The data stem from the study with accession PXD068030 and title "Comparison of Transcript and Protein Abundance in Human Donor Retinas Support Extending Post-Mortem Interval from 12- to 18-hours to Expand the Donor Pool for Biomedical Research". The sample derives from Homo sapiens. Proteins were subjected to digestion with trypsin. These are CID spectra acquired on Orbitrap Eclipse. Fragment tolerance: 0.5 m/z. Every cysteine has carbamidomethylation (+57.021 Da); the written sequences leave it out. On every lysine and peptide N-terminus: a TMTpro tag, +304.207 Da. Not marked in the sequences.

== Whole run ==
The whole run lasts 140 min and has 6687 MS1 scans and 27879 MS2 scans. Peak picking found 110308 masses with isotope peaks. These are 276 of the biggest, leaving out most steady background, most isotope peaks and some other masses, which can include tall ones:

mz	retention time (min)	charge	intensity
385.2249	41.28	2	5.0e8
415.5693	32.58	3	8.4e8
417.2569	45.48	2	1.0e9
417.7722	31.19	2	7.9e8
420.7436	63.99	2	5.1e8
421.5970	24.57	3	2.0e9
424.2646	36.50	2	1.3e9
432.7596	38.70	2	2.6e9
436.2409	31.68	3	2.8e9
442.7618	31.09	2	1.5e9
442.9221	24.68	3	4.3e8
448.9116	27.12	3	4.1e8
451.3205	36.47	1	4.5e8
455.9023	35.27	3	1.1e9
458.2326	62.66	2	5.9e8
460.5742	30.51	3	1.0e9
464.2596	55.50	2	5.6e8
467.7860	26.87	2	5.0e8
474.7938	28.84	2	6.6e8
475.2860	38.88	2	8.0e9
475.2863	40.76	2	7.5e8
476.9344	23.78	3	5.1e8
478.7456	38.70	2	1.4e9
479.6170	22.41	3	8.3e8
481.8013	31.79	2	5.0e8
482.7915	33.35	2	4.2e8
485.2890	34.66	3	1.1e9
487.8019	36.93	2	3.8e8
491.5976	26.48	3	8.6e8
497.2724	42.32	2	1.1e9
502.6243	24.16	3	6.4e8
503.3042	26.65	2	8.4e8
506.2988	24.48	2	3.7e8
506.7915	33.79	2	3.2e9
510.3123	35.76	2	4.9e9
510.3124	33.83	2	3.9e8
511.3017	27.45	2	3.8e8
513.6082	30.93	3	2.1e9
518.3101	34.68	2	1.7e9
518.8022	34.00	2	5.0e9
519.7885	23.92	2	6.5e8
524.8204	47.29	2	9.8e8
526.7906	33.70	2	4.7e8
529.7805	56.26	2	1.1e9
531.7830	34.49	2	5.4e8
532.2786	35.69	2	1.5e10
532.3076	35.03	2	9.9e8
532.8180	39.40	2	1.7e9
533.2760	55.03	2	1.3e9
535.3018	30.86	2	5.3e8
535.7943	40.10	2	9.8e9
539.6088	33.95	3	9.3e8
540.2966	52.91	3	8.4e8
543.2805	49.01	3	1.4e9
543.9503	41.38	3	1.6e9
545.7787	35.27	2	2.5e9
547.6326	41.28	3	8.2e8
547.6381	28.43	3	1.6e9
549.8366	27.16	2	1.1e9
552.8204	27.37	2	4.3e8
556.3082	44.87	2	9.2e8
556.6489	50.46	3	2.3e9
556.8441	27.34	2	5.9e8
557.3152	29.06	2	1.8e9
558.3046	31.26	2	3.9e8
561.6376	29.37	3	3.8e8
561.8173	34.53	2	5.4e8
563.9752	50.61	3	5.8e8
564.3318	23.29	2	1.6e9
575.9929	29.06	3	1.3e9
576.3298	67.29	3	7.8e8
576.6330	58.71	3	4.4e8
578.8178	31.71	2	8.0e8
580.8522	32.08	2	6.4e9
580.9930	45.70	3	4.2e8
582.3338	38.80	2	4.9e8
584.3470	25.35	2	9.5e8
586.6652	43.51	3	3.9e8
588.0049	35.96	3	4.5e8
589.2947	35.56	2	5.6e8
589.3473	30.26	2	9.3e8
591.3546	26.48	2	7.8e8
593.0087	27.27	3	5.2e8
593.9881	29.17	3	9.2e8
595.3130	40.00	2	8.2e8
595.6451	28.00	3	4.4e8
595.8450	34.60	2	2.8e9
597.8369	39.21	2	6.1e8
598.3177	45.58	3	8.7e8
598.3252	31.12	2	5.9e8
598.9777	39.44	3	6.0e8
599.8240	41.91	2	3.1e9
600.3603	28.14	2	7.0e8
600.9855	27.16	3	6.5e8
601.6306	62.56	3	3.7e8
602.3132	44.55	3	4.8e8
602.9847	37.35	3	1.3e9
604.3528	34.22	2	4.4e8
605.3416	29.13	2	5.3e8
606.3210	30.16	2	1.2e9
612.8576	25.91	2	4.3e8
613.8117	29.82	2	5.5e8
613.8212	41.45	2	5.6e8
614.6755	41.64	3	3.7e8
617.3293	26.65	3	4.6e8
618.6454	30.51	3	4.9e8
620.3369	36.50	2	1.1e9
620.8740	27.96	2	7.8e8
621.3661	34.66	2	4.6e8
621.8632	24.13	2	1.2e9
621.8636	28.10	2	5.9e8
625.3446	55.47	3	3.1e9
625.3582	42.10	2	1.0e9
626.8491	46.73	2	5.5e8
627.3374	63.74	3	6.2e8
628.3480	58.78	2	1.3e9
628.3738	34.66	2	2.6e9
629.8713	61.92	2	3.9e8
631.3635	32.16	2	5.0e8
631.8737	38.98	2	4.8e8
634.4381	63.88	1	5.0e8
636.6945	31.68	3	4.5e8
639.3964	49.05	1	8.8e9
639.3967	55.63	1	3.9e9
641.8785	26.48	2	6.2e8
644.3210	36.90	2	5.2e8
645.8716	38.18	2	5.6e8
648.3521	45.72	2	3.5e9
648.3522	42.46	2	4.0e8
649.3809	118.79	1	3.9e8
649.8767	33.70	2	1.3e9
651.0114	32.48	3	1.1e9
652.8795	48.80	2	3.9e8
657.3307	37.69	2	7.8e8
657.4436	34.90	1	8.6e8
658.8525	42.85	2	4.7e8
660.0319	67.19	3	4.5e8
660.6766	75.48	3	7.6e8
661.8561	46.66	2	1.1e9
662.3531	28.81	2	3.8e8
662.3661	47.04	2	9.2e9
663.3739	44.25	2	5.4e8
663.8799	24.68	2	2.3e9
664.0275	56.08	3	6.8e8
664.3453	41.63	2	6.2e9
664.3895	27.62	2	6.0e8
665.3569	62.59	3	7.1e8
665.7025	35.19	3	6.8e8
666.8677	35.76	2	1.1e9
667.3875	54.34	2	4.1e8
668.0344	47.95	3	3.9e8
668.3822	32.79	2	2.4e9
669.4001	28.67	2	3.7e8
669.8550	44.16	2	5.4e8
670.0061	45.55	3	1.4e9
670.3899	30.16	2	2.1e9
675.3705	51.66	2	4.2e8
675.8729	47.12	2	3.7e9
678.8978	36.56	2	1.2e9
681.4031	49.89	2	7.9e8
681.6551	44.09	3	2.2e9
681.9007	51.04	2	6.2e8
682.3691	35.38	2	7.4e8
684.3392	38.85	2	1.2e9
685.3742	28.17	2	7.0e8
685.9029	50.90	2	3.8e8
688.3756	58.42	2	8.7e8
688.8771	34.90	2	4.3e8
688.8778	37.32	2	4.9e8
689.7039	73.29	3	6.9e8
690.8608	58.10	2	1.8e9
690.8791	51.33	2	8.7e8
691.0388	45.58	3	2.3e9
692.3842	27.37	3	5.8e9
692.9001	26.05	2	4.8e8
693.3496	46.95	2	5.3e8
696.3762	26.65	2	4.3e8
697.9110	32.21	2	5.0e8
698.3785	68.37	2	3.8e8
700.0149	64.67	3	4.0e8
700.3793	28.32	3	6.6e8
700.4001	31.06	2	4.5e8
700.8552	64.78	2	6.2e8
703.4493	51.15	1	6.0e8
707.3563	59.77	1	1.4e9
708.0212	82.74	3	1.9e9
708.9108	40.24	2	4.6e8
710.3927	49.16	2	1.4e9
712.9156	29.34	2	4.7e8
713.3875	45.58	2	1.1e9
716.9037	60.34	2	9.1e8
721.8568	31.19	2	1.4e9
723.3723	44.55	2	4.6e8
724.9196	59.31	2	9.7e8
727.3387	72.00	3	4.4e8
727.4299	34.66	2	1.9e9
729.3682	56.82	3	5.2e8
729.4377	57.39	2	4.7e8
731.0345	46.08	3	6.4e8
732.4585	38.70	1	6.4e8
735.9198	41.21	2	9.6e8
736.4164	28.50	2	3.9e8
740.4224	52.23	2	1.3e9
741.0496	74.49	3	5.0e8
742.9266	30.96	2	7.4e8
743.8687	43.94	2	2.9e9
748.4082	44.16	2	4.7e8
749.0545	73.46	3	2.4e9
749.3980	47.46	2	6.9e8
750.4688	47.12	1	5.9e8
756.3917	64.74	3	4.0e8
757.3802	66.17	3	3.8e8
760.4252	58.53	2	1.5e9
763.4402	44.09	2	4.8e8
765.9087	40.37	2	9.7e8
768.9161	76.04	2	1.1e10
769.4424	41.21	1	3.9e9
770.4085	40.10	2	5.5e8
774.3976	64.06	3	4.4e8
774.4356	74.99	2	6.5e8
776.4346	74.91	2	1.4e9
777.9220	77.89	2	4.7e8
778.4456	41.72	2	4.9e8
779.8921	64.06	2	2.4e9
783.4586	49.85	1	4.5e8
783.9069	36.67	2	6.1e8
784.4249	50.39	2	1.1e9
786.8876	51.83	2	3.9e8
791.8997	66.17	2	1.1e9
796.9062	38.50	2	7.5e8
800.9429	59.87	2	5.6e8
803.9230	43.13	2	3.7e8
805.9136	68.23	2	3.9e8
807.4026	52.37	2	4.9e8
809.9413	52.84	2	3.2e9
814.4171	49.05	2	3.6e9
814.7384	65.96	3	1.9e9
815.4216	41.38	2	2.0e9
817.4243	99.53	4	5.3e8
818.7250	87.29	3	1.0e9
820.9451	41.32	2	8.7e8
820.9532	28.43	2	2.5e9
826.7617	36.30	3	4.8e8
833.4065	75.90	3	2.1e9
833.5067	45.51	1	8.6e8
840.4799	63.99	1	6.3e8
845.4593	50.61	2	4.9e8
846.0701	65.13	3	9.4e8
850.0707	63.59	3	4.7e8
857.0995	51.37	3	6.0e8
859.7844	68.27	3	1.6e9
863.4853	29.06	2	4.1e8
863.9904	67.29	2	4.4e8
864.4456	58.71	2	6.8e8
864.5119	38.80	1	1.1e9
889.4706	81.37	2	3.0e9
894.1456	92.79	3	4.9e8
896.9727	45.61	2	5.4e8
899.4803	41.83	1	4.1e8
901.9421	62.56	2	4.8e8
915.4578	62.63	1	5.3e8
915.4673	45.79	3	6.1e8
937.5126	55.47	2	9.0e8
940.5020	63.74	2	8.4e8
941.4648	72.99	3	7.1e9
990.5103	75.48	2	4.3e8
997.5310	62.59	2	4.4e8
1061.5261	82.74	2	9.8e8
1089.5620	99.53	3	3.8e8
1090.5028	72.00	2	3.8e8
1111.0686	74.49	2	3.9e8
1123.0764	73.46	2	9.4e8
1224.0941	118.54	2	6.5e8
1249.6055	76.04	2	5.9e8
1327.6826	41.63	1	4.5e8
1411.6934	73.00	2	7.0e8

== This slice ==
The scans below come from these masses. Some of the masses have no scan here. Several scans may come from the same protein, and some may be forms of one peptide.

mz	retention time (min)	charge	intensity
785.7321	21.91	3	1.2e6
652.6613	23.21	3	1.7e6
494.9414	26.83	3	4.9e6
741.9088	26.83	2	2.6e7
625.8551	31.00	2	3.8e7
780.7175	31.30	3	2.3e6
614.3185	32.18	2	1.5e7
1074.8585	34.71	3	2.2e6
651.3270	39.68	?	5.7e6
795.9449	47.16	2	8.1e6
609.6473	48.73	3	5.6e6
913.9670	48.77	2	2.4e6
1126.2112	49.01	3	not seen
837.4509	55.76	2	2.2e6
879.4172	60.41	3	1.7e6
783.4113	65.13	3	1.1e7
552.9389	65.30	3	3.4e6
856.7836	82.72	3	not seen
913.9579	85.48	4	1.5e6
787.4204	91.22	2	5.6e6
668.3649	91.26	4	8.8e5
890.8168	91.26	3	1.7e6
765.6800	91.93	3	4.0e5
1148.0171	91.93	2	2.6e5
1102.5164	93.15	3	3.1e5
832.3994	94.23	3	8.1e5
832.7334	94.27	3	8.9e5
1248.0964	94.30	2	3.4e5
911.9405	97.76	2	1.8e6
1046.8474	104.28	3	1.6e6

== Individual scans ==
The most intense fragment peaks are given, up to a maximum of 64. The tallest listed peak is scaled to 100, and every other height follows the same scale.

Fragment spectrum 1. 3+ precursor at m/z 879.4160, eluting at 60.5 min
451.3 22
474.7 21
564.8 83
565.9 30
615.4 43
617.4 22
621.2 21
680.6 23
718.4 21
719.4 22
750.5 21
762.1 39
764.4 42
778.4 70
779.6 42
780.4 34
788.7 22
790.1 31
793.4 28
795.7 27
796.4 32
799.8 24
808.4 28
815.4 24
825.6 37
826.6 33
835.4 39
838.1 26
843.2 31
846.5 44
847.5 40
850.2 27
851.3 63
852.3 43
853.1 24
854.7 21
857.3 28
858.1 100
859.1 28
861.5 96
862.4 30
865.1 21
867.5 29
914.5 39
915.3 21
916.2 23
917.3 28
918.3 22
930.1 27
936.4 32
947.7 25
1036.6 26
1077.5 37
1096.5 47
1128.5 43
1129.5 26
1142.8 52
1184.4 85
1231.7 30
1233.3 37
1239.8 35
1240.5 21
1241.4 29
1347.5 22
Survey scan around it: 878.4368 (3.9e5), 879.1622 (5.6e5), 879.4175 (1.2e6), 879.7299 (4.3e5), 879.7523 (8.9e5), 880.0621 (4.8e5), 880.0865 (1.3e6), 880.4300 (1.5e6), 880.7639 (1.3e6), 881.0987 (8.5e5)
Call: QTEDVAEVLNHCASSNWSER 90%
Protein: CLIP-associating protein 1 (CLASP1, Q7Z460)
Peak assignments:
mz,ion
617.4,y10++
750.5,a4+
778.4,b4+ or y6+
851.3,b12++
930.1,y16++ or b14++
936.4,y8+
1077.5,b7+
1096.5,y9+
1231.7,b19++
1347.5,y11+

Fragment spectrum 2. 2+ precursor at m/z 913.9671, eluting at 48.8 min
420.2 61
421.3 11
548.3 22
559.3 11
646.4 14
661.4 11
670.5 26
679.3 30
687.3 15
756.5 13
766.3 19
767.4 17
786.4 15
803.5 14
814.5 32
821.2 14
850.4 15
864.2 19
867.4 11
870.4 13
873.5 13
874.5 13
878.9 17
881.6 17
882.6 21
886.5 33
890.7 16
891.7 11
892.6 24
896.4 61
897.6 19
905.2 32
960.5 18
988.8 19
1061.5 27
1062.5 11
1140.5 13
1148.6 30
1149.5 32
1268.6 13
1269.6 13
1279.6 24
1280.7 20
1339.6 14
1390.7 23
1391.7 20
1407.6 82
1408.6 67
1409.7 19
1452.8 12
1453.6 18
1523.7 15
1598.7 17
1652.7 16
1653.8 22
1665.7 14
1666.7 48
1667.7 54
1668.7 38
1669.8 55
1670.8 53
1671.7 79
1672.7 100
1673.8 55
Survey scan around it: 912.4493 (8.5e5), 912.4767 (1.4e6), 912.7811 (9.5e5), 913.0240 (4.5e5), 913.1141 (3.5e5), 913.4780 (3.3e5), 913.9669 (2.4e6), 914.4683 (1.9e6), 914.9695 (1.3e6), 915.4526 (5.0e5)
Call: DQMSTSSVQALAER 99%
Protein: Syntaxin-6 (STX6, O43752)
Peak assignments:
mz,ion
420.2,b1+
421.3,b1+ isotope
548.3,b2+
559.3,y5+
679.3,b3+
687.3,y6+
766.3,b4+
786.4,y7+
850.4,b5-NH3+
867.4,b5+
873.5,y8+
905.2,prec-H2O++
960.5,y9+
1061.5,y10+
1062.5,y10+ isotope
1140.5,b8+
1148.6,y11+
1268.6,b9+
1269.6,b9+ isotope
1279.6,y12+
1280.7,y12+ isotope
1339.6,b10+
1390.7,y13-NH3+
1391.7,y13-NH3+ isotope
1407.6,y13+
1408.6,y13+ isotope
1452.8,b11+
1523.7,b12+
1652.7,b13+

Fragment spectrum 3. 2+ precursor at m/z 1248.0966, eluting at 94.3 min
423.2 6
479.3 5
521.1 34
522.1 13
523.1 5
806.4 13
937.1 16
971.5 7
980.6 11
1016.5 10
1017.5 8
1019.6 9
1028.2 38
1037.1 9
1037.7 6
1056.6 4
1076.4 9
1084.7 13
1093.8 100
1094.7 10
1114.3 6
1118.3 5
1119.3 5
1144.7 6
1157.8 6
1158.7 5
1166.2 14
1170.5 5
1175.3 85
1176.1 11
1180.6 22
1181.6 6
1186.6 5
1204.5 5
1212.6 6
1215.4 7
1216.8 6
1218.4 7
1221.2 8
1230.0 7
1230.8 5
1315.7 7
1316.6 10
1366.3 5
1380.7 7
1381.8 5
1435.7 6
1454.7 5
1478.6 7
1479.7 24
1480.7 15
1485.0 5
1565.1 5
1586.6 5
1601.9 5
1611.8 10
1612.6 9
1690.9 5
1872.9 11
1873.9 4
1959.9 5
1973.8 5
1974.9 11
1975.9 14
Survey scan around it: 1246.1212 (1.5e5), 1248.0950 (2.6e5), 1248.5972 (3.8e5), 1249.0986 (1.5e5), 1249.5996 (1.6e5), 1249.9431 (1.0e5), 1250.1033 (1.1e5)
Call: SSPDDPNYSLVDDYSLLYQ 90%
Protein: Proline-serine-threonine phosphatase-interacting protein 2 (PSTPIP2, Q9H939)
Peak assignments:
mz,ion
423.2,y3+
479.3,b2+
806.4,b5+
1016.5,y8+
1017.5,b7+
1180.6,b8+
1181.6,b8+ isotope
1315.7,y11+
1380.7,b10+
1381.8,b10+ isotope
1478.6,y12+
1479.7,b11+
1480.7,b11+ isotope
1872.9,b14+
1873.9,b14+ isotope
1959.9,b15+

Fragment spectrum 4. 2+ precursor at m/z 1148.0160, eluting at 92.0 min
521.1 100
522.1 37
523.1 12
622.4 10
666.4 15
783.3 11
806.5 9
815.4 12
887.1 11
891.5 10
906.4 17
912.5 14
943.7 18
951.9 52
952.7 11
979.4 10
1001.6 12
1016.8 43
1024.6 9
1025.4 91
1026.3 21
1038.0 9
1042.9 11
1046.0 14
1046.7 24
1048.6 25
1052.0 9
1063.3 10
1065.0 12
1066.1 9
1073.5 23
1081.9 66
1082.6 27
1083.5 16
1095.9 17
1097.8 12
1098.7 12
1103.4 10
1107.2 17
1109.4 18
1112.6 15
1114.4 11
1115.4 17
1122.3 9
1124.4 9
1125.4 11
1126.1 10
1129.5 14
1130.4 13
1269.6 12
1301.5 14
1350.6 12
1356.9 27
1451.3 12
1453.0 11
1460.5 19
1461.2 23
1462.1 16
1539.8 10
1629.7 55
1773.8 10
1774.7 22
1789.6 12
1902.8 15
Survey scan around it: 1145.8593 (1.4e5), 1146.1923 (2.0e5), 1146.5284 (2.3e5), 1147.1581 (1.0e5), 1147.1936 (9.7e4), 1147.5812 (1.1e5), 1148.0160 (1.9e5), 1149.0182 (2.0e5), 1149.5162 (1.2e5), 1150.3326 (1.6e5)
Call: SDFEENGSMDNVCLFLN 90%
Protein: V-type proton ATPase subunit B, brain isoform (ATP6V1B2, P21281)
Peak assignments:
mz,ion
666.4,y5+
783.3,b4+
912.5,b5+
1125.4,y9+
1269.6,y11+
1301.5,b9+
1629.7,b12+
1789.6,b13+
1902.8,b14+

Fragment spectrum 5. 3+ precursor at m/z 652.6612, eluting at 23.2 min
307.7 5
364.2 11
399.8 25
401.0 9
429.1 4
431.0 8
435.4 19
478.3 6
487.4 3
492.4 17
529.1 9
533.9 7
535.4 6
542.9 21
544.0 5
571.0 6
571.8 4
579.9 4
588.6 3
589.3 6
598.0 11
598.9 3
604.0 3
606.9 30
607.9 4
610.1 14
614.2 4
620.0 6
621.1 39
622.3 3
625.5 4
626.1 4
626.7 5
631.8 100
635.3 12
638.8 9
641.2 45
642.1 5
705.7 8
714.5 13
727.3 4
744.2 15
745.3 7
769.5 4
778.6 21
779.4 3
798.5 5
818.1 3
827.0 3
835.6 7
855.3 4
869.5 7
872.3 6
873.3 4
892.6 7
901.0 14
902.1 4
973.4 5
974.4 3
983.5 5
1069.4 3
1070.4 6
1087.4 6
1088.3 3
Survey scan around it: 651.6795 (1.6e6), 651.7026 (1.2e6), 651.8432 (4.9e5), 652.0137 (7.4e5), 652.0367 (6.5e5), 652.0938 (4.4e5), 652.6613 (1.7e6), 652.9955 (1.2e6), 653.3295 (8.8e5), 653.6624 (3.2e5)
Call: HTALAANTQSQQNMH 99%
Protein: WD repeat-containing protein 7 (WDR7, Q9Y4E6)
Peak assignments:
mz,ion
364.2,b4++
399.8,b5++
401.0,y3+
435.4,b6++
492.4,b7++
529.1,y4+
542.9,b8++
598.0,b9-H2O++
606.9,b9++
641.2,b10-H2O++
714.5,b11++
727.3,b4+
744.2,y6+
745.3,y6+ isotope
778.6,b12++
798.5,b5+
869.5,b6+
872.3,y7+
873.3,y7+ isotope
901.0,b14++
973.4,y8+
974.4,y8+ isotope
983.5,b7+
1069.4,y9-H2O+
1087.4,y9+
1088.3,y9+ isotope

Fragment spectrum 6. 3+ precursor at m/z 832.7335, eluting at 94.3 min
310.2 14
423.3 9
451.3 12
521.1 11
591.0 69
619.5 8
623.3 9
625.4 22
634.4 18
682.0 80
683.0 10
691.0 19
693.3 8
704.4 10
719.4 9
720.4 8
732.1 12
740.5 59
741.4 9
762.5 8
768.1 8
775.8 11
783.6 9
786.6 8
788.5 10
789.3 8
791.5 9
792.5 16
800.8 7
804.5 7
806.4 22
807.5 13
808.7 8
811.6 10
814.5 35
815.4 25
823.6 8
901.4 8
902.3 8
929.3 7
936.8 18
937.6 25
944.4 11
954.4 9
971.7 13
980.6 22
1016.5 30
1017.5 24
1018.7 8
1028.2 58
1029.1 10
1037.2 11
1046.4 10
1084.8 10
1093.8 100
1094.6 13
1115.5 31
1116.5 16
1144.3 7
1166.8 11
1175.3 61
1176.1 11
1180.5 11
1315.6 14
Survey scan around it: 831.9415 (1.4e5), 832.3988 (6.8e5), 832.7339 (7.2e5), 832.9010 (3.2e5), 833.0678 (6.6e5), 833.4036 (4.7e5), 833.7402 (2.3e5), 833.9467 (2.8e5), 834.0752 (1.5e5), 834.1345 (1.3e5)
Call: SSPDDPNYSLVDDYSLLYQ isolated at M+1 90%
Protein: Proline-serine-threonine phosphatase-interacting protein 2 (PSTPIP2, Q9H939)
Peak assignments:
mz,ion
310.2,y2+
423.3,y3+
451.3,a2+
591.0,b8++
623.3,y5+
625.4,b9-H2O++
634.4,b9++
682.0,b10-H2O++
691.0,b10++
740.5,b11++
786.6,y6+
806.4,b5+
807.5,b5+ isotope
901.4,y7+
936.8,b14++
971.7,b15-H2O++
980.6,b15++
1016.5,y8+
1028.2,b16-H2O++
1037.2,b16++
1093.8,b17++
1115.5,y9+
1116.5,y9+ isotope
1175.3,b18++
1180.5,b8+
1315.6,y11+

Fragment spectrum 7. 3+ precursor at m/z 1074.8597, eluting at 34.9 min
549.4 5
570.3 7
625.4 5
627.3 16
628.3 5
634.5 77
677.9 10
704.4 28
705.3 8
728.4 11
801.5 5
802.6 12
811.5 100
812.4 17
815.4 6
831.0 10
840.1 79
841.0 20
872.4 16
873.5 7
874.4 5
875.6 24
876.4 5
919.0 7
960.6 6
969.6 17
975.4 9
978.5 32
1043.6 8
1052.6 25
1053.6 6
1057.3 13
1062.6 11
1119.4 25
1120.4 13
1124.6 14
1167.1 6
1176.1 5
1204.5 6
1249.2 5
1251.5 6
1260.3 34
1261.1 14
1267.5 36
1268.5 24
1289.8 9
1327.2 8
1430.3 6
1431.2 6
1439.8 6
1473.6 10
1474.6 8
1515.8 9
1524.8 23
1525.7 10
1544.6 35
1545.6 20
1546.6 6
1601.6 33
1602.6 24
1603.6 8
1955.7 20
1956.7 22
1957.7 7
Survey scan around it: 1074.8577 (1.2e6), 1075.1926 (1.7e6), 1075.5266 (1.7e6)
Call: GPTGSP(ox)GTSGPP(ox)GSAGPP(ox)GSP(ox)GPQGSTGPQGIR 65%
Protein: Collagen alpha-2(V) chain (COL5A2, P05997), if the peptide is right
Peak assignments:
mz,ion
549.4,y11++
570.3,y5+
627.3,y6+
628.3,y6+ isotope
634.5,y13++
677.9,y14++
704.4,b5+
705.3,b5+ isotope
728.4,y7+
801.5,b16++
802.6,y17-H2O++
811.5,y17++
815.4,y8+
831.0,y18-H2O++
840.1,y18++
872.4,y9+
873.5,y9+ isotope
875.6,y19++
919.0,y20++
969.6,b20-H2O++
975.4,b8+
978.5,b20++
1043.6,y23-H2O++
1052.6,y23++
1062.6,b9+
1119.4,b10+
1120.4,b10+ isotope
1124.6,y25++
1176.1,b24++
1204.5,b25++
1260.3,y28++
1267.5,y13+
1268.5,y13+ isotope
1289.8,b27-H2O++
1327.2,b28++
1439.8,b30++
1473.6,b14+
1474.6,b14+ isotope
1515.8,b32-H2O++
1524.8,b32++ or y16+
1544.6,b15+
1545.6,b15+ isotope
1601.6,b16+
1602.6,b16+ isotope
1955.7,b20+
1956.7,b20+ isotope

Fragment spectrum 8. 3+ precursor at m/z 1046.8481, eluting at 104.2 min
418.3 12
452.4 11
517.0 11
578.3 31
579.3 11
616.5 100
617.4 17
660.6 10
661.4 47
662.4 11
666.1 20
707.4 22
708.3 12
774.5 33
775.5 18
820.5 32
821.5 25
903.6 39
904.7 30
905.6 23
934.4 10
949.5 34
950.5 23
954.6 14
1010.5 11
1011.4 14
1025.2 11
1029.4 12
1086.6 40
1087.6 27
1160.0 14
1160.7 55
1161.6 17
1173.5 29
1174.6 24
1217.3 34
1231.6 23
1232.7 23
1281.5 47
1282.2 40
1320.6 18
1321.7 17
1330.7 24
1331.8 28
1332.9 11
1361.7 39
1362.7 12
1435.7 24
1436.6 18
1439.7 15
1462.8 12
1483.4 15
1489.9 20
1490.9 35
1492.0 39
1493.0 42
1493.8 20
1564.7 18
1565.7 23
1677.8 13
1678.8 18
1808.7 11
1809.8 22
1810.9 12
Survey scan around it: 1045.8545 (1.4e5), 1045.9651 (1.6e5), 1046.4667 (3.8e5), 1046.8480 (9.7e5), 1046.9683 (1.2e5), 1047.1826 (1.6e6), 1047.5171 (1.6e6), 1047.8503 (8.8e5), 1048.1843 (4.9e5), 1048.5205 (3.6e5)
Call: IGGELEEQAVMLEDFSHELESTQSR 99%
Protein: Syntaxin-6 (STX6, O43752)
Peak assignments:
mz,ion
418.3,b1+
452.4,b6++
578.3,y5+
579.3,y5+ isotope
616.5,b9++
661.4,b4+
662.4,b4+ isotope
666.1,b10++
707.4,y6+
708.3,y6+ isotope
774.5,b5+
775.5,b5+ isotope
820.5,y7+
903.6,b6+
949.5,y8+
950.5,y8+ isotope
954.6,y16++
1086.6,y9+
1087.6,y9+ isotope
1160.0,b18++
1160.7,b8+
1161.6,b8+ isotope
1173.5,y10+
1174.6,y10+ isotope
1231.6,b9+
1232.7,b9+ isotope
1281.5,b20++
1320.6,y11+
1321.7,y11+ isotope
1330.7,b10+
1435.7,y12+
1436.6,y12+ isotope
1564.7,y13+
1677.8,y14+
1808.7,y15+

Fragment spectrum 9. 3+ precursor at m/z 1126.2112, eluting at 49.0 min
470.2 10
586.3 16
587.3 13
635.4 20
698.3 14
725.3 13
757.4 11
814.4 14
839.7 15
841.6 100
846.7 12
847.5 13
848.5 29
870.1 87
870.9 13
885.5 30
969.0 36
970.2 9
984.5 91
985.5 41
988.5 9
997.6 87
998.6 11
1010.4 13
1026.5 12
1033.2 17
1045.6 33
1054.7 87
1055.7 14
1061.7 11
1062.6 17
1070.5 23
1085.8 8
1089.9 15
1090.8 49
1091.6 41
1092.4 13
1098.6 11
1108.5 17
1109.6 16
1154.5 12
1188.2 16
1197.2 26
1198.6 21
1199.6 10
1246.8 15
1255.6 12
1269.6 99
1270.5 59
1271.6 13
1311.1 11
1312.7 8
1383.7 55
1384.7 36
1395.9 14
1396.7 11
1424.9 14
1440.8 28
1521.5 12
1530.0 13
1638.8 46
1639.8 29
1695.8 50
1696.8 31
Call: GPQGLQGQQGGAGPTGP(ox)P(ox)GEP(ox)GDP(ox)GPMGPIGSR 35%
Protein: Collagen alpha-2(V) chain (COL5A2, P05997), if the peptide is right
Peak assignments:
mz,ion
586.3,y6+
635.4,y13++
757.4,b5+
814.4,y8+
841.6,y17++
848.5,b16++
870.1,y18++
885.5,b6+
969.0,y20++
984.5,y10+
985.5,y10+ isotope
988.5,y21-H2O++
997.6,y21++
1033.2,y22++
1045.6,b20-H2O++
1054.7,b20++
1061.7,y23++
1070.5,b8+
1089.9,y24++
1154.5,y25++
1188.2,b23-H2O++
1197.2,b23++
1198.6,b9+
1199.6,b9+ isotope
1246.8,y27++
1255.6,b10+
1269.6,y13+
1270.5,y13+ isotope
1312.7,b11+
1383.7,b12+
1384.7,b12+ isotope
1395.9,y30++ or b27++
1424.9,b28++
1440.8,b13+
1530.0,b30++
1638.8,b15+
1639.8,b15+ isotope
1695.8,b16+
1696.8,b16+ isotope

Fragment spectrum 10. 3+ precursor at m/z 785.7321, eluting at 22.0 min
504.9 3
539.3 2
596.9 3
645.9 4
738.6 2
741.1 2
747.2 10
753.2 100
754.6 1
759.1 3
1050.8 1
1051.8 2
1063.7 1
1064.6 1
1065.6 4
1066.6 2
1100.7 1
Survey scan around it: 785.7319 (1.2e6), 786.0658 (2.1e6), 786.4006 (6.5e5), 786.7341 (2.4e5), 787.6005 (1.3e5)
Call: KRDS(ph)DAGSSTPTTSTR 90%
Protein: SWI/SNF-related matrix-associated actin-dependent regulator of chromatin subfamily A member 4 (SMARCA4, P51532)
Peak assignments:
mz,ion
504.9,b3++
596.9,b5-H3PO4++
645.9,b5++
753.2,prec-H3PO4+++
1065.6,y11+
1066.6,y11+ isotope

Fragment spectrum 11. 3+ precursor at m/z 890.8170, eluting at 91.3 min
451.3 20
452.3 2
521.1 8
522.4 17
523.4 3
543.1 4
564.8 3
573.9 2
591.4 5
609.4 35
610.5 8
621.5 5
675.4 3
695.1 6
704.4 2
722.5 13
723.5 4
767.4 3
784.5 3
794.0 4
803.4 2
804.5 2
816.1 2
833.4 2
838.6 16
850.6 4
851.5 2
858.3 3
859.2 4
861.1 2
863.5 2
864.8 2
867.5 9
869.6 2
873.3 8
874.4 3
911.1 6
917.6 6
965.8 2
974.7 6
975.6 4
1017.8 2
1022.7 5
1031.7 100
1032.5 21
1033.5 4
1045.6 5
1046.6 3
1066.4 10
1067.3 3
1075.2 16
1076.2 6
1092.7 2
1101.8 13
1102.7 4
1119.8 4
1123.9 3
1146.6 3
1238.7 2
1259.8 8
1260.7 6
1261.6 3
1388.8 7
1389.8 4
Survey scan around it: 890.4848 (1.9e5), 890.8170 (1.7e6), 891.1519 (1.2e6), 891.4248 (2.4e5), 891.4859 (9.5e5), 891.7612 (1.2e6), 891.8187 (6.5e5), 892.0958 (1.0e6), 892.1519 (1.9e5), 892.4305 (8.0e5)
Call: LEQEIQTLESEESQISAK 99%
Protein: PALM2-AKAP2 fusion protein (PALM2AKAP2, Q9Y2D5)
Peak assignments:
mz,ion
451.3,y1+
452.3,y1+ isotope
522.4,y2+
523.4,y2+ isotope
591.4,y3-H2O+
609.4,y3+
610.5,y3+ isotope
675.4,b3+
722.5,y4+
723.5,y4+ isotope
804.5,b4+
850.6,y5+
851.5,y5+ isotope
867.5,b12++
911.1,b13++
917.6,b5+
1031.7,b15++
1045.6,b6+
1046.6,b6+ isotope
1075.2,b16++
1101.8,b17-H2O++
1146.6,b7+
1259.8,b8+
1260.7,b8+ isotope
1388.8,b9+
1389.8,b9+ isotope

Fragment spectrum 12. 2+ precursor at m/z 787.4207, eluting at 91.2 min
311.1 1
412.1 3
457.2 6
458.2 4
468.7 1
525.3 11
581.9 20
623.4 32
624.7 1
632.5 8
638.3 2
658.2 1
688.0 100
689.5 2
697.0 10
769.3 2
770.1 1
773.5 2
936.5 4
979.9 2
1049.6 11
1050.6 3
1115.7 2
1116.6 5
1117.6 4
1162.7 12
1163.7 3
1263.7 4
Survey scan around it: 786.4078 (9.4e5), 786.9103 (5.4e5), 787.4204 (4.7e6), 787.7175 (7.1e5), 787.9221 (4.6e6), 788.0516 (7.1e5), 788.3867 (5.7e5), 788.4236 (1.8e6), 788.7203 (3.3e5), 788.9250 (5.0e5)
Call: EEPIYIITEY 99%
Protein: Tyrosine-protein kinase Lyn (LYN, P07948)
Peak assignments:
mz,ion
311.1,y2+
412.1,y3+
525.3,y4+
632.5,a3+
638.3,y5+
773.5,b4+
936.5,b5+
1049.6,b6+
1050.6,b6+ isotope
1162.7,b7+
1163.7,b7+ isotope
1263.7,b8+

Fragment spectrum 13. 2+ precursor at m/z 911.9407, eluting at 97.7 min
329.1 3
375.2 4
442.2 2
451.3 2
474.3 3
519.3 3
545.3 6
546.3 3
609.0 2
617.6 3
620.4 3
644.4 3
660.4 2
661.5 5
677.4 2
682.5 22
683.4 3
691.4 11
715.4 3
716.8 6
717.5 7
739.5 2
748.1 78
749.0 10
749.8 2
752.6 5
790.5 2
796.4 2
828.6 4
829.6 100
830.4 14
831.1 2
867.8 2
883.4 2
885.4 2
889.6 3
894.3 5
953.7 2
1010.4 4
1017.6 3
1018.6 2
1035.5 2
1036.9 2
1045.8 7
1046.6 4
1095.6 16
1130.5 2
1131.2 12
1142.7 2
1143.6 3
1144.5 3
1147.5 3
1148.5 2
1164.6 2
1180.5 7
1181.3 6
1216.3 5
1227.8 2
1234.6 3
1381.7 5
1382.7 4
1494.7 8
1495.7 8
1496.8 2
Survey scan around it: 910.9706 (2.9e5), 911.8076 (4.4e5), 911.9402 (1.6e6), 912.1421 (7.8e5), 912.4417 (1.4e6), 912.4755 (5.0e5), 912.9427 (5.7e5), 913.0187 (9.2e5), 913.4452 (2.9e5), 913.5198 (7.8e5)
Call: DVTGPDEESFLYF 90%
Protein: Gamma-glutamylcyclotransferase (GGCT, O75223)
Peak assignments:
mz,ion
329.1,y2+
442.2,y3+
519.3,b2+
620.4,b3+
889.6,b6+
1147.5,b8+
1148.5,b8+ isotope
1234.6,b9+
1381.7,b10+
1382.7,b10+ isotope
1494.7,b11+
1495.7,b11+ isotope

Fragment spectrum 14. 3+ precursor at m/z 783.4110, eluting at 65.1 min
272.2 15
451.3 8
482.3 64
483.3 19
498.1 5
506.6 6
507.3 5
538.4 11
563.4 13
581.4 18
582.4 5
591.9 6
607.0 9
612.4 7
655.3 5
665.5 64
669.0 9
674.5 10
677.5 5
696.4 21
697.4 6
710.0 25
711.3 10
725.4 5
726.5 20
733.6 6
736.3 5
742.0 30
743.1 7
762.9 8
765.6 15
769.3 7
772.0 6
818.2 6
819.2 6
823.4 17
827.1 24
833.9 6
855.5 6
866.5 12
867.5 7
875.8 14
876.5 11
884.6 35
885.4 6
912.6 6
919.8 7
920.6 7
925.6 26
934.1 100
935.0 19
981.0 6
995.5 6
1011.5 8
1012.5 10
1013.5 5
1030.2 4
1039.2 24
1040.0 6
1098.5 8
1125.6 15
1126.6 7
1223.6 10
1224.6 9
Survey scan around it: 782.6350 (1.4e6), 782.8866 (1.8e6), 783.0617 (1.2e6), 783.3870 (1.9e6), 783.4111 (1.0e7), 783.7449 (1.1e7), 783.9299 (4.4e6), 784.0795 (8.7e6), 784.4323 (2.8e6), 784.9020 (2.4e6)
Call: NEYGSR(cit)IGGNEGIDVPIPR 70% or N(deam)EYGSRIGGNEGIDVPIPR 20%
Protein: Far upstream element-binding protein 1 (FUBP1, Q96AE4)
Peak assignments, assuming the first:
mz,ion
272.2,y2+
482.3,y4+
483.3,y4+ isotope
563.4,y5-H2O+ or b7++
581.4,y5+
582.4,y5+ isotope
591.9,b8++
612.4,y12++
677.5,b10++
696.4,y6+
697.4,y6+ isotope
711.3,b3+
742.0,b11++
827.1,b13++
855.5,b5+
866.5,y8+
867.5,y8+ isotope
884.6,b14++
934.1,b15++
1012.5,b6+
1013.5,b6+ isotope
1039.2,b17++
1125.6,b7+
1126.6,b7+ isotope
1223.6,y12+
1224.6,y12+ isotope

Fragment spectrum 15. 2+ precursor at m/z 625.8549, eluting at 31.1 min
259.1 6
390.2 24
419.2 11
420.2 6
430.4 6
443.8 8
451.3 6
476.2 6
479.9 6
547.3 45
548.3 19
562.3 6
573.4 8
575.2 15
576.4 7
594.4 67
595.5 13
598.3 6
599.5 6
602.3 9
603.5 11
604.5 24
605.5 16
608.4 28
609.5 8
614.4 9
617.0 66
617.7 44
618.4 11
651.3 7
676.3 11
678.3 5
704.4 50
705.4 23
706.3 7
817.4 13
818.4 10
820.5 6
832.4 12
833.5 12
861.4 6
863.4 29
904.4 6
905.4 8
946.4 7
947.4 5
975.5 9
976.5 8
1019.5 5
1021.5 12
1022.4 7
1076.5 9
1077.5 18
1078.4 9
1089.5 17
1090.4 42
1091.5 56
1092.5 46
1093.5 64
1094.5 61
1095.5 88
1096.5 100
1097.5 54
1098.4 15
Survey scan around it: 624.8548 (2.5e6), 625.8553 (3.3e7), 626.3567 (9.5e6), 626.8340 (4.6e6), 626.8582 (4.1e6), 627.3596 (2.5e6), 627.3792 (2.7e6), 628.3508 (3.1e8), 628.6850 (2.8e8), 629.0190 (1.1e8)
Call: NGVELSATR 90%
Protein: Neuroplastin (NPTN, Q9Y639)
Peak assignments:
mz,ion
259.1,y2-NH3+
419.2,b1+
476.2,b2+
547.3,y5+
548.3,y5+ isotope
575.2,b3+
576.4,b3+ isotope
617.0,prec-H2O++
617.7,prec-NH3++
676.3,y6+
704.4,b4+
705.4,b4+ isotope
817.4,b5+
832.4,y8+
904.4,b6+
975.5,b7+
1076.5,b8+

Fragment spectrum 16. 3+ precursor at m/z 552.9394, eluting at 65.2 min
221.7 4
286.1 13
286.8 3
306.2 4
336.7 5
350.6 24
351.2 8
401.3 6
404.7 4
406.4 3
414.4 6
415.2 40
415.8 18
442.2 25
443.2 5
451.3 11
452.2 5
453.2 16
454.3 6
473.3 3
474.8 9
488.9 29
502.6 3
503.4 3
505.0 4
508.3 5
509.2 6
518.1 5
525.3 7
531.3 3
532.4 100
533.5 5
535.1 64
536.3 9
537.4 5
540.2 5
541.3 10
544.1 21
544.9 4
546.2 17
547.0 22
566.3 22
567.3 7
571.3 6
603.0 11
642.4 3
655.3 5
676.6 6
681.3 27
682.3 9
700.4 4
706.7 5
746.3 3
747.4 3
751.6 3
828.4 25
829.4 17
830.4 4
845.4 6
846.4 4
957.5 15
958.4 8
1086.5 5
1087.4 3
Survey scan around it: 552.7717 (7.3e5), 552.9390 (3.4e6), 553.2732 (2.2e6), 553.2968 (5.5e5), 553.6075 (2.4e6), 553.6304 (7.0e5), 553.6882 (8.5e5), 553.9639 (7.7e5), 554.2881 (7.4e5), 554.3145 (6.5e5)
Call: HEEEFDLFMR 99%
Protein: SWI/SNF-related matrix-associated actin-dependent regulator of chromatin subfamily A member 4 (SMARCA4, P51532)
Peak assignments:
mz,ion
221.7,b1++
286.1,b2++
306.2,y2+
350.6,b3++
415.2,y6++ or b4++
442.2,b1+
443.2,b1+ isotope
453.2,y3+
454.3,y3+ isotope
488.9,b5++
535.1,y8-H2O++ or y8-NH3++
544.1,y8++
546.2,b6++
547.0,prec-H2O+++
566.3,y4+
567.3,y4+ isotope
571.3,b2+
603.0,b7++
676.6,b8++
681.3,y5+
700.4,b3+
828.4,y6+
957.5,y7+
958.4,y7+ isotope
1086.5,y8+
1087.4,y8+ isotope

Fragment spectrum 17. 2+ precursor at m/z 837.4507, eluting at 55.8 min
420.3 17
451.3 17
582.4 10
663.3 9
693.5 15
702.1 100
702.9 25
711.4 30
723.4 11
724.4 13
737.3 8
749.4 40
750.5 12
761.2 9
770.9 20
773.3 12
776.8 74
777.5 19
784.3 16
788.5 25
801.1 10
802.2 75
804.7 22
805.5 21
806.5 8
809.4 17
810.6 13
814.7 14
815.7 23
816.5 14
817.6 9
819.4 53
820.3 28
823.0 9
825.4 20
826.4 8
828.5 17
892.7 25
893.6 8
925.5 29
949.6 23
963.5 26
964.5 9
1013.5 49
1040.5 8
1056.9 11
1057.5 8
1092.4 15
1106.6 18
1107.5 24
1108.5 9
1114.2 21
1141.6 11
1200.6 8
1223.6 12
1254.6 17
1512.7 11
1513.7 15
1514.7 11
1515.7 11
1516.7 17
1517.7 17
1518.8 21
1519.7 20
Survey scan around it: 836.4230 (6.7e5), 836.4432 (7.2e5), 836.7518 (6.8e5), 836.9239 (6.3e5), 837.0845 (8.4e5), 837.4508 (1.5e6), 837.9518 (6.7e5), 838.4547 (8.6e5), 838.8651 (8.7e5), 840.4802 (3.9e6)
Call: DITDVDEMK 99%
Protein: RAD50-interacting protein 1 (RINT1, Q6NUQ1)
Peak assignments:
mz,ion
420.3,b1+
451.3,y1+
582.4,y2+
693.5,y3-H2O+
711.4,y3+
749.4,b4+
750.5,b4+ isotope
809.4,y4-NH3+
828.5,prec-H2O++
925.5,y5+
963.5,b6+
964.5,b6+ isotope
1040.5,y6+
1092.4,b7+
1141.6,y7+
1223.6,b8+
1254.6,y8+

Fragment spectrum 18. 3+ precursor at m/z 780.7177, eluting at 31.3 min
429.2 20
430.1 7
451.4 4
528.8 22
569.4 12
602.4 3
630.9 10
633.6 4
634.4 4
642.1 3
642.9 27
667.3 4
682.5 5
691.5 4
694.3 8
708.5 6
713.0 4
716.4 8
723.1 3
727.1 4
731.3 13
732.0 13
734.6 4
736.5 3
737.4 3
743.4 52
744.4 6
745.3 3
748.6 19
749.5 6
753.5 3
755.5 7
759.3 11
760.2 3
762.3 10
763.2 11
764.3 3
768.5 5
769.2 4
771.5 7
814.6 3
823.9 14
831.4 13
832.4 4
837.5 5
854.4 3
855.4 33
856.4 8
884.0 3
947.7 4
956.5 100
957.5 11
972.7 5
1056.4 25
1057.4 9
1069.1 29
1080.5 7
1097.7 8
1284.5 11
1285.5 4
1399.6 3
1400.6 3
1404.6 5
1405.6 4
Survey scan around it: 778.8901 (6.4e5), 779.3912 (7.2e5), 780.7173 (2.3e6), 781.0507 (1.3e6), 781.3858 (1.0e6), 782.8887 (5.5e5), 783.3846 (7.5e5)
Call: YAQTSPQGM(ox)PQHPPAPQGQ 99%
Protein: Far upstream element-binding protein 1 (FUBP1, Q96AE4)
Peak assignments:
mz,ion
429.2,y4+
430.1,y4+ isotope
528.8,y10++
569.4,b8++
602.4,y11++
630.9,y12++
642.9,b9++
667.3,b3+
691.5,b10++
694.3,y7+
743.4,y14++
755.5,b11++
768.5,b4+
823.9,b12++
831.4,y8+
832.4,y8+ isotope
855.4,b5+
856.4,b5+ isotope
956.5,b15++
1056.4,y10+
1057.4,y10+ isotope
1069.1,b17++
1080.5,b7+
1097.7,b18++
1284.5,b9+
1285.5,b9+ isotope

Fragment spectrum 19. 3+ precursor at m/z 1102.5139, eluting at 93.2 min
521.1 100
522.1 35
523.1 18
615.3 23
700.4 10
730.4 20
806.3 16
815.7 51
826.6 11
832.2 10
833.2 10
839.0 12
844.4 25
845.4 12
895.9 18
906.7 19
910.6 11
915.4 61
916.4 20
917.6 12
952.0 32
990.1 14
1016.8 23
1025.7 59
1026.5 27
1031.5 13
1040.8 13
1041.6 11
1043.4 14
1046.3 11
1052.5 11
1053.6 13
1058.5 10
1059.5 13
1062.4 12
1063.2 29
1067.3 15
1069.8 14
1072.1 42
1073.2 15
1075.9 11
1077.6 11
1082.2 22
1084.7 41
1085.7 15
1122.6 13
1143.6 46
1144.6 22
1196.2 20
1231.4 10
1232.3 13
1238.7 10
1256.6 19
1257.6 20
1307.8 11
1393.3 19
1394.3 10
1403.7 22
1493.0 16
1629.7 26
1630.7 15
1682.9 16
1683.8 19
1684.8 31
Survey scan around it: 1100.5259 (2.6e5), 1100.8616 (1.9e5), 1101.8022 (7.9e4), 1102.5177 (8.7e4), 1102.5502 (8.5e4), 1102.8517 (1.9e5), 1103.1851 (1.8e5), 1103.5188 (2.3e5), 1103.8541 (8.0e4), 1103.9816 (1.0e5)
Call: SDFEENGSMDNVCLFLN(deam)LANDPTIER 75% or SDFEENGSMDNVCLFLNLAN(deam)DPTIER 10%
Protein: V-type proton ATPase subunit B, brain isoform (ATP6V1B2, P21281)
Peak assignments, assuming the first:
mz,ion
615.3,y5+
730.4,y6+
839.0,y14++
844.4,y7+
845.4,y7+ isotope
915.4,y8+
916.4,y8+ isotope
952.0,b14++
1025.7,b15++
1059.5,y18-H2O++
1082.2,b16++
1143.6,y10+
1144.6,y10+ isotope
1196.2,b18++
1256.6,y11+
1403.7,y12+
1629.7,b12+
1630.7,b12+ isotope

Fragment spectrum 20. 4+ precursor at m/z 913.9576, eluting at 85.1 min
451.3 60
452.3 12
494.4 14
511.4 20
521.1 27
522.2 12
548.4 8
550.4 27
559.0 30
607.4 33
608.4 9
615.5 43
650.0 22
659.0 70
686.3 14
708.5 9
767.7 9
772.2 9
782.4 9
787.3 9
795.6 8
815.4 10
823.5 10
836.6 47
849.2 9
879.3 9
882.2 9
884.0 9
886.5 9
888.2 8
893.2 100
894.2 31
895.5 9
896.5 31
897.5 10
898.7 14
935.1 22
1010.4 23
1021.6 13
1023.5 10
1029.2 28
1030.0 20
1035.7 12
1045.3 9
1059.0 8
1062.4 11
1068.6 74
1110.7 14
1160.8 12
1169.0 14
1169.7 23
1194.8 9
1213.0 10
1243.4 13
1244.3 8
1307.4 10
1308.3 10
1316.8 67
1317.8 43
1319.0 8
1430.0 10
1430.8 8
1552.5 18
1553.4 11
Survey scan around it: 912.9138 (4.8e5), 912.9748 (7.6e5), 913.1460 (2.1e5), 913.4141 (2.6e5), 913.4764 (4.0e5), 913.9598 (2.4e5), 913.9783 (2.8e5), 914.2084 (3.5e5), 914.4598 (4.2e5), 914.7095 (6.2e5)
Call: HGFELVELSPEELPEEDDDFPESTGVK 99%
Protein: Alpha- and gamma-adaptin-binding protein p34 (AAGAB, Q6PD74)
Peak assignments:
mz,ion
451.3,y1+
452.3,y1+ isotope
494.4,b6++
511.4,y7++
550.4,y2+
559.0,b7++
607.4,y3+
608.4,y3+ isotope
615.5,b8++
659.0,b9++
708.5,y4+
772.2,b11++
795.6,y5+
836.6,b12++
884.0,b13-H2O++
886.5,y13++
893.2,b13++
935.1,y14++
1021.6,y7+
1169.0,y18++
1213.0,y19++
1243.4,b19++
1316.8,b20++ or b9+
1430.0,b22++
1552.5,b25++

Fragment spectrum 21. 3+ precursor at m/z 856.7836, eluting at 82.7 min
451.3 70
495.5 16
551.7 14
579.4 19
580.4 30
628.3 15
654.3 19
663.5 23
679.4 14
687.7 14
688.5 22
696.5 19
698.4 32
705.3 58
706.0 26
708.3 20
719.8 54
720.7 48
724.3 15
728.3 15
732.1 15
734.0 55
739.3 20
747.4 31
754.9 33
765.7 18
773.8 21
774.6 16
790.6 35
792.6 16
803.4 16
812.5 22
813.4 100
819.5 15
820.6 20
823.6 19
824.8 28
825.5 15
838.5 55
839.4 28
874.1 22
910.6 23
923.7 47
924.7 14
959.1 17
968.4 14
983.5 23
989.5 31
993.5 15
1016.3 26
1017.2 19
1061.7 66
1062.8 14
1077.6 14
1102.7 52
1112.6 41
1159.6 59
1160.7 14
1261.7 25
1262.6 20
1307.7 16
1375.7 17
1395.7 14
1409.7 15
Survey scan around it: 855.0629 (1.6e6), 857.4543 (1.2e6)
Call: DDVLLELGPSIEEDCQK 99%
Protein: Myeloid differentiation primary response protein MyD88 (MYD88, Q99836)
Peak assignments:
mz,ion
451.3,y1+
579.4,y2+
580.4,b8++
663.5,b10-H2O++
696.5,y9-H2O++
705.3,y9++
734.0,y10++
739.3,y3+
747.4,b4+
790.6,y11++
959.1,y14-H2O++
983.5,y5+
989.5,b6+
1102.7,b7+
1112.6,y6+
1159.6,b8+
1160.7,b8+ isotope
1409.7,y9+

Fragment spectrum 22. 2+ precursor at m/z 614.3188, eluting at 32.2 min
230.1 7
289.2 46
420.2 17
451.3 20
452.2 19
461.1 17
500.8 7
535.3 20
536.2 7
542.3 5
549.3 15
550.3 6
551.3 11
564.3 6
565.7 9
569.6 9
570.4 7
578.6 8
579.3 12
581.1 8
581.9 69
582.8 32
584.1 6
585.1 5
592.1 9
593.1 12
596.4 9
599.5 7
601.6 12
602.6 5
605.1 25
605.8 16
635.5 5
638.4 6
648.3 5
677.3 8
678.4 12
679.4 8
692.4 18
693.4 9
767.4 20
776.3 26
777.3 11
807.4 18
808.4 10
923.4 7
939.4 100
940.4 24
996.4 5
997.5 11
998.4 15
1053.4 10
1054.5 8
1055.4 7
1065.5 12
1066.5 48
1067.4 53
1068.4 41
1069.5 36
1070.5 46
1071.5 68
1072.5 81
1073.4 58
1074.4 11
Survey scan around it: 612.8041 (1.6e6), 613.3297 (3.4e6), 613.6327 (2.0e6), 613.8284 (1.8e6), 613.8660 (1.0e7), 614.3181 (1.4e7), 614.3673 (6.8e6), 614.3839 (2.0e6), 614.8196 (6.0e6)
Call: FVSEGDGGR 99%
Protein: Programmed cell death protein 4 (PDCD4, Q53EL6)
Peak assignments:
mz,ion
289.2,y3+
452.2,b1+
461.1,y5+
551.3,b2+
605.1,prec-H2O++
638.4,b3+
677.3,y7+
767.4,b4+
776.3,y8+
777.3,y8+ isotope
939.4,b6+
940.4,b6+ isotope
996.4,b7+
1053.4,b8+
1054.5,b8+ isotope

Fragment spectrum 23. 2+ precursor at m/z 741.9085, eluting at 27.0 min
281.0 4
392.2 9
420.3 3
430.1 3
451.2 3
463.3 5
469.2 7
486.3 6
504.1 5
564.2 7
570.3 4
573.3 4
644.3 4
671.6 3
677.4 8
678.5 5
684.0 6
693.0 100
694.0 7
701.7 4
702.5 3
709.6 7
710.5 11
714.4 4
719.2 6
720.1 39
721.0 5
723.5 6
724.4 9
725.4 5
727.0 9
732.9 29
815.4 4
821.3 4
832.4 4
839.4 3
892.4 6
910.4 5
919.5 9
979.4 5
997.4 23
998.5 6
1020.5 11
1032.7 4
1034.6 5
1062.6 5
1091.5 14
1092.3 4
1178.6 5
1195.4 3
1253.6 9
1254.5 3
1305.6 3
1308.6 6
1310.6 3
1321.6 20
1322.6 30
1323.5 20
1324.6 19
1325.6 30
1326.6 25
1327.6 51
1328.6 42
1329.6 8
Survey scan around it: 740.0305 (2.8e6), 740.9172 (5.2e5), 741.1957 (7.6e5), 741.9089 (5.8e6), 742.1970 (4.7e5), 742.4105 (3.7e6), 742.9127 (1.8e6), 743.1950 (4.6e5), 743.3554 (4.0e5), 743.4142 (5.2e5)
Call: SATSTSASPTLR 99%
Protein: Isoform 2 of Auxilin (DNAJC6, O75061-2) (or a close relative)
Peak assignments:
mz,ion
392.2,b1+
463.3,b2+
469.2,y4-NH3+
486.3,y4+
564.2,b3+
573.3,y5+
644.3,y6+
724.4,a5+
732.9,prec-H2O++
815.4,y8-NH3+
832.4,y8+
839.4,b6+
892.4,b7-H2O+
910.4,b7+
919.5,y9+
979.4,b8-H2O+
997.4,b8+
998.5,b8+ isotope
1020.5,y10+
1091.5,y11+
1092.3,y11+ isotope
1195.4,b10+
1308.6,b11+

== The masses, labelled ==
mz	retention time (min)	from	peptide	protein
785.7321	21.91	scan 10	KRDS(ph)DAGSSTPTTSTR	SMARCA4
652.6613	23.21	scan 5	HTALAANTQSQQNMH	WDR7
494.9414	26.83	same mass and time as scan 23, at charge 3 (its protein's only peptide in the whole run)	SATSTSASPTLR	DNAJC6 (or a close relative) (rests on one peptide)
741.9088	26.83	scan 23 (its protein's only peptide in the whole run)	SATSTSASPTLR	DNAJC6 (or a close relative) (rests on one peptide)
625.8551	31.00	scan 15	NGVELSATR	NPTN
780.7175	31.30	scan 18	YAQTSPQGM(ox)PQHPPAPQGQ	FUBP1
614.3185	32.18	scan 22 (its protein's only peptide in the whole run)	FVSEGDGGR	PDCD4 (rests on one peptide)
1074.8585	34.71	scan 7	GPTGSP(ox)GTSGPP(ox)GSAGPP(ox)GSP(ox)GPQGSTGPQGIR (uncertain)	COL5A2, if the peptide is right
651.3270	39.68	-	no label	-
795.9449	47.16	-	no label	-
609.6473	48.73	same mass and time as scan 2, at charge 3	DQMSTSSVQALAER	STX6
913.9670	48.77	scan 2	DQMSTSSVQALAER	STX6
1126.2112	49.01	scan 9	GPQGLQGQQGGAGPTGP(ox)P(ox)GEP(ox)GDP(ox)GPMGPIGSR (only a guess)	COL5A2, if the peptide is right
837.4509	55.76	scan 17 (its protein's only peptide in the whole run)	DITDVDEMK	RINT1 (rests on one peptide)
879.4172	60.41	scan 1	QTEDVAEVLNHCASSNWSER	CLASP1
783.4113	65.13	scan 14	NEYGSR(cit)IGGNEGIDVPIPR (site uncertain)	FUBP1
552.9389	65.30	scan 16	HEEEFDLFMR	SMARCA4
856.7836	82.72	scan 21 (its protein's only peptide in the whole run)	DDVLLELGPSIEEDCQK	MYD88 (rests on one peptide)
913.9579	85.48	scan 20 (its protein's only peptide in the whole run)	HGFELVELSPEELPEEDDDFPESTGVK	AAGAB (rests on one peptide)
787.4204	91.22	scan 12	EEPIYIITEY	LYN
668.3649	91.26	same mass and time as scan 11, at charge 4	LEQEIQTLESEESQISAK	PALM2AKAP2
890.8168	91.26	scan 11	LEQEIQTLESEESQISAK	PALM2AKAP2
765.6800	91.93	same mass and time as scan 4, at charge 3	SDFEENGSMDNVCLFLN	ATP6V1B2
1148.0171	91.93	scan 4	SDFEENGSMDNVCLFLN	ATP6V1B2
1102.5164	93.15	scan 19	SDFEENGSMDNVCLFLN(deam)LANDPTIER (site uncertain)	ATP6V1B2
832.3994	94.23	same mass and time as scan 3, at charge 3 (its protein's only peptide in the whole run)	SSPDDPNYSLVDDYSLLYQ	PSTPIP2 (rests on one peptide)
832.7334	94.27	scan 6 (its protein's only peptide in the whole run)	SSPDDPNYSLVDDYSLLYQ isolated at M+1	PSTPIP2 (rests on one peptide)
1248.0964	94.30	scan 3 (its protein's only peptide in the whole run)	SSPDDPNYSLVDDYSLLYQ	PSTPIP2 (rests on one peptide)
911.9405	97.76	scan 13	DVTGPDEESFLYF	GGCT
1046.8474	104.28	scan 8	IGGELEEQAVMLEDFSHELESTQSR	STX6

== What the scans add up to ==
- Scans 2 and 8: 2 peptides of Syntaxin-6 (STX6, O43752). These scans cover residues 104-117 and 190-214 of its 255 residues.
- Scans 4 and 19: 2 peptides of V-type proton ATPase subunit B, brain isoform (ATP6V1B2, P21281). These scans cover residues 246-271 of its 511 residues.
- Scans 10 and 16: 2 peptides of SWI/SNF-related matrix-associated actin-dependent regulator of chromatin subfamily A member 4 (SMARCA4, P51532). These scans cover residues 1309-1318 and 1414-1429 of its 1647 residues.
- Scans 14 and 18: 2 peptides of Far upstream element-binding protein 1 (FUBP1, Q96AE4). These scans cover residues 266-284 and 626-644 of its 644 residues.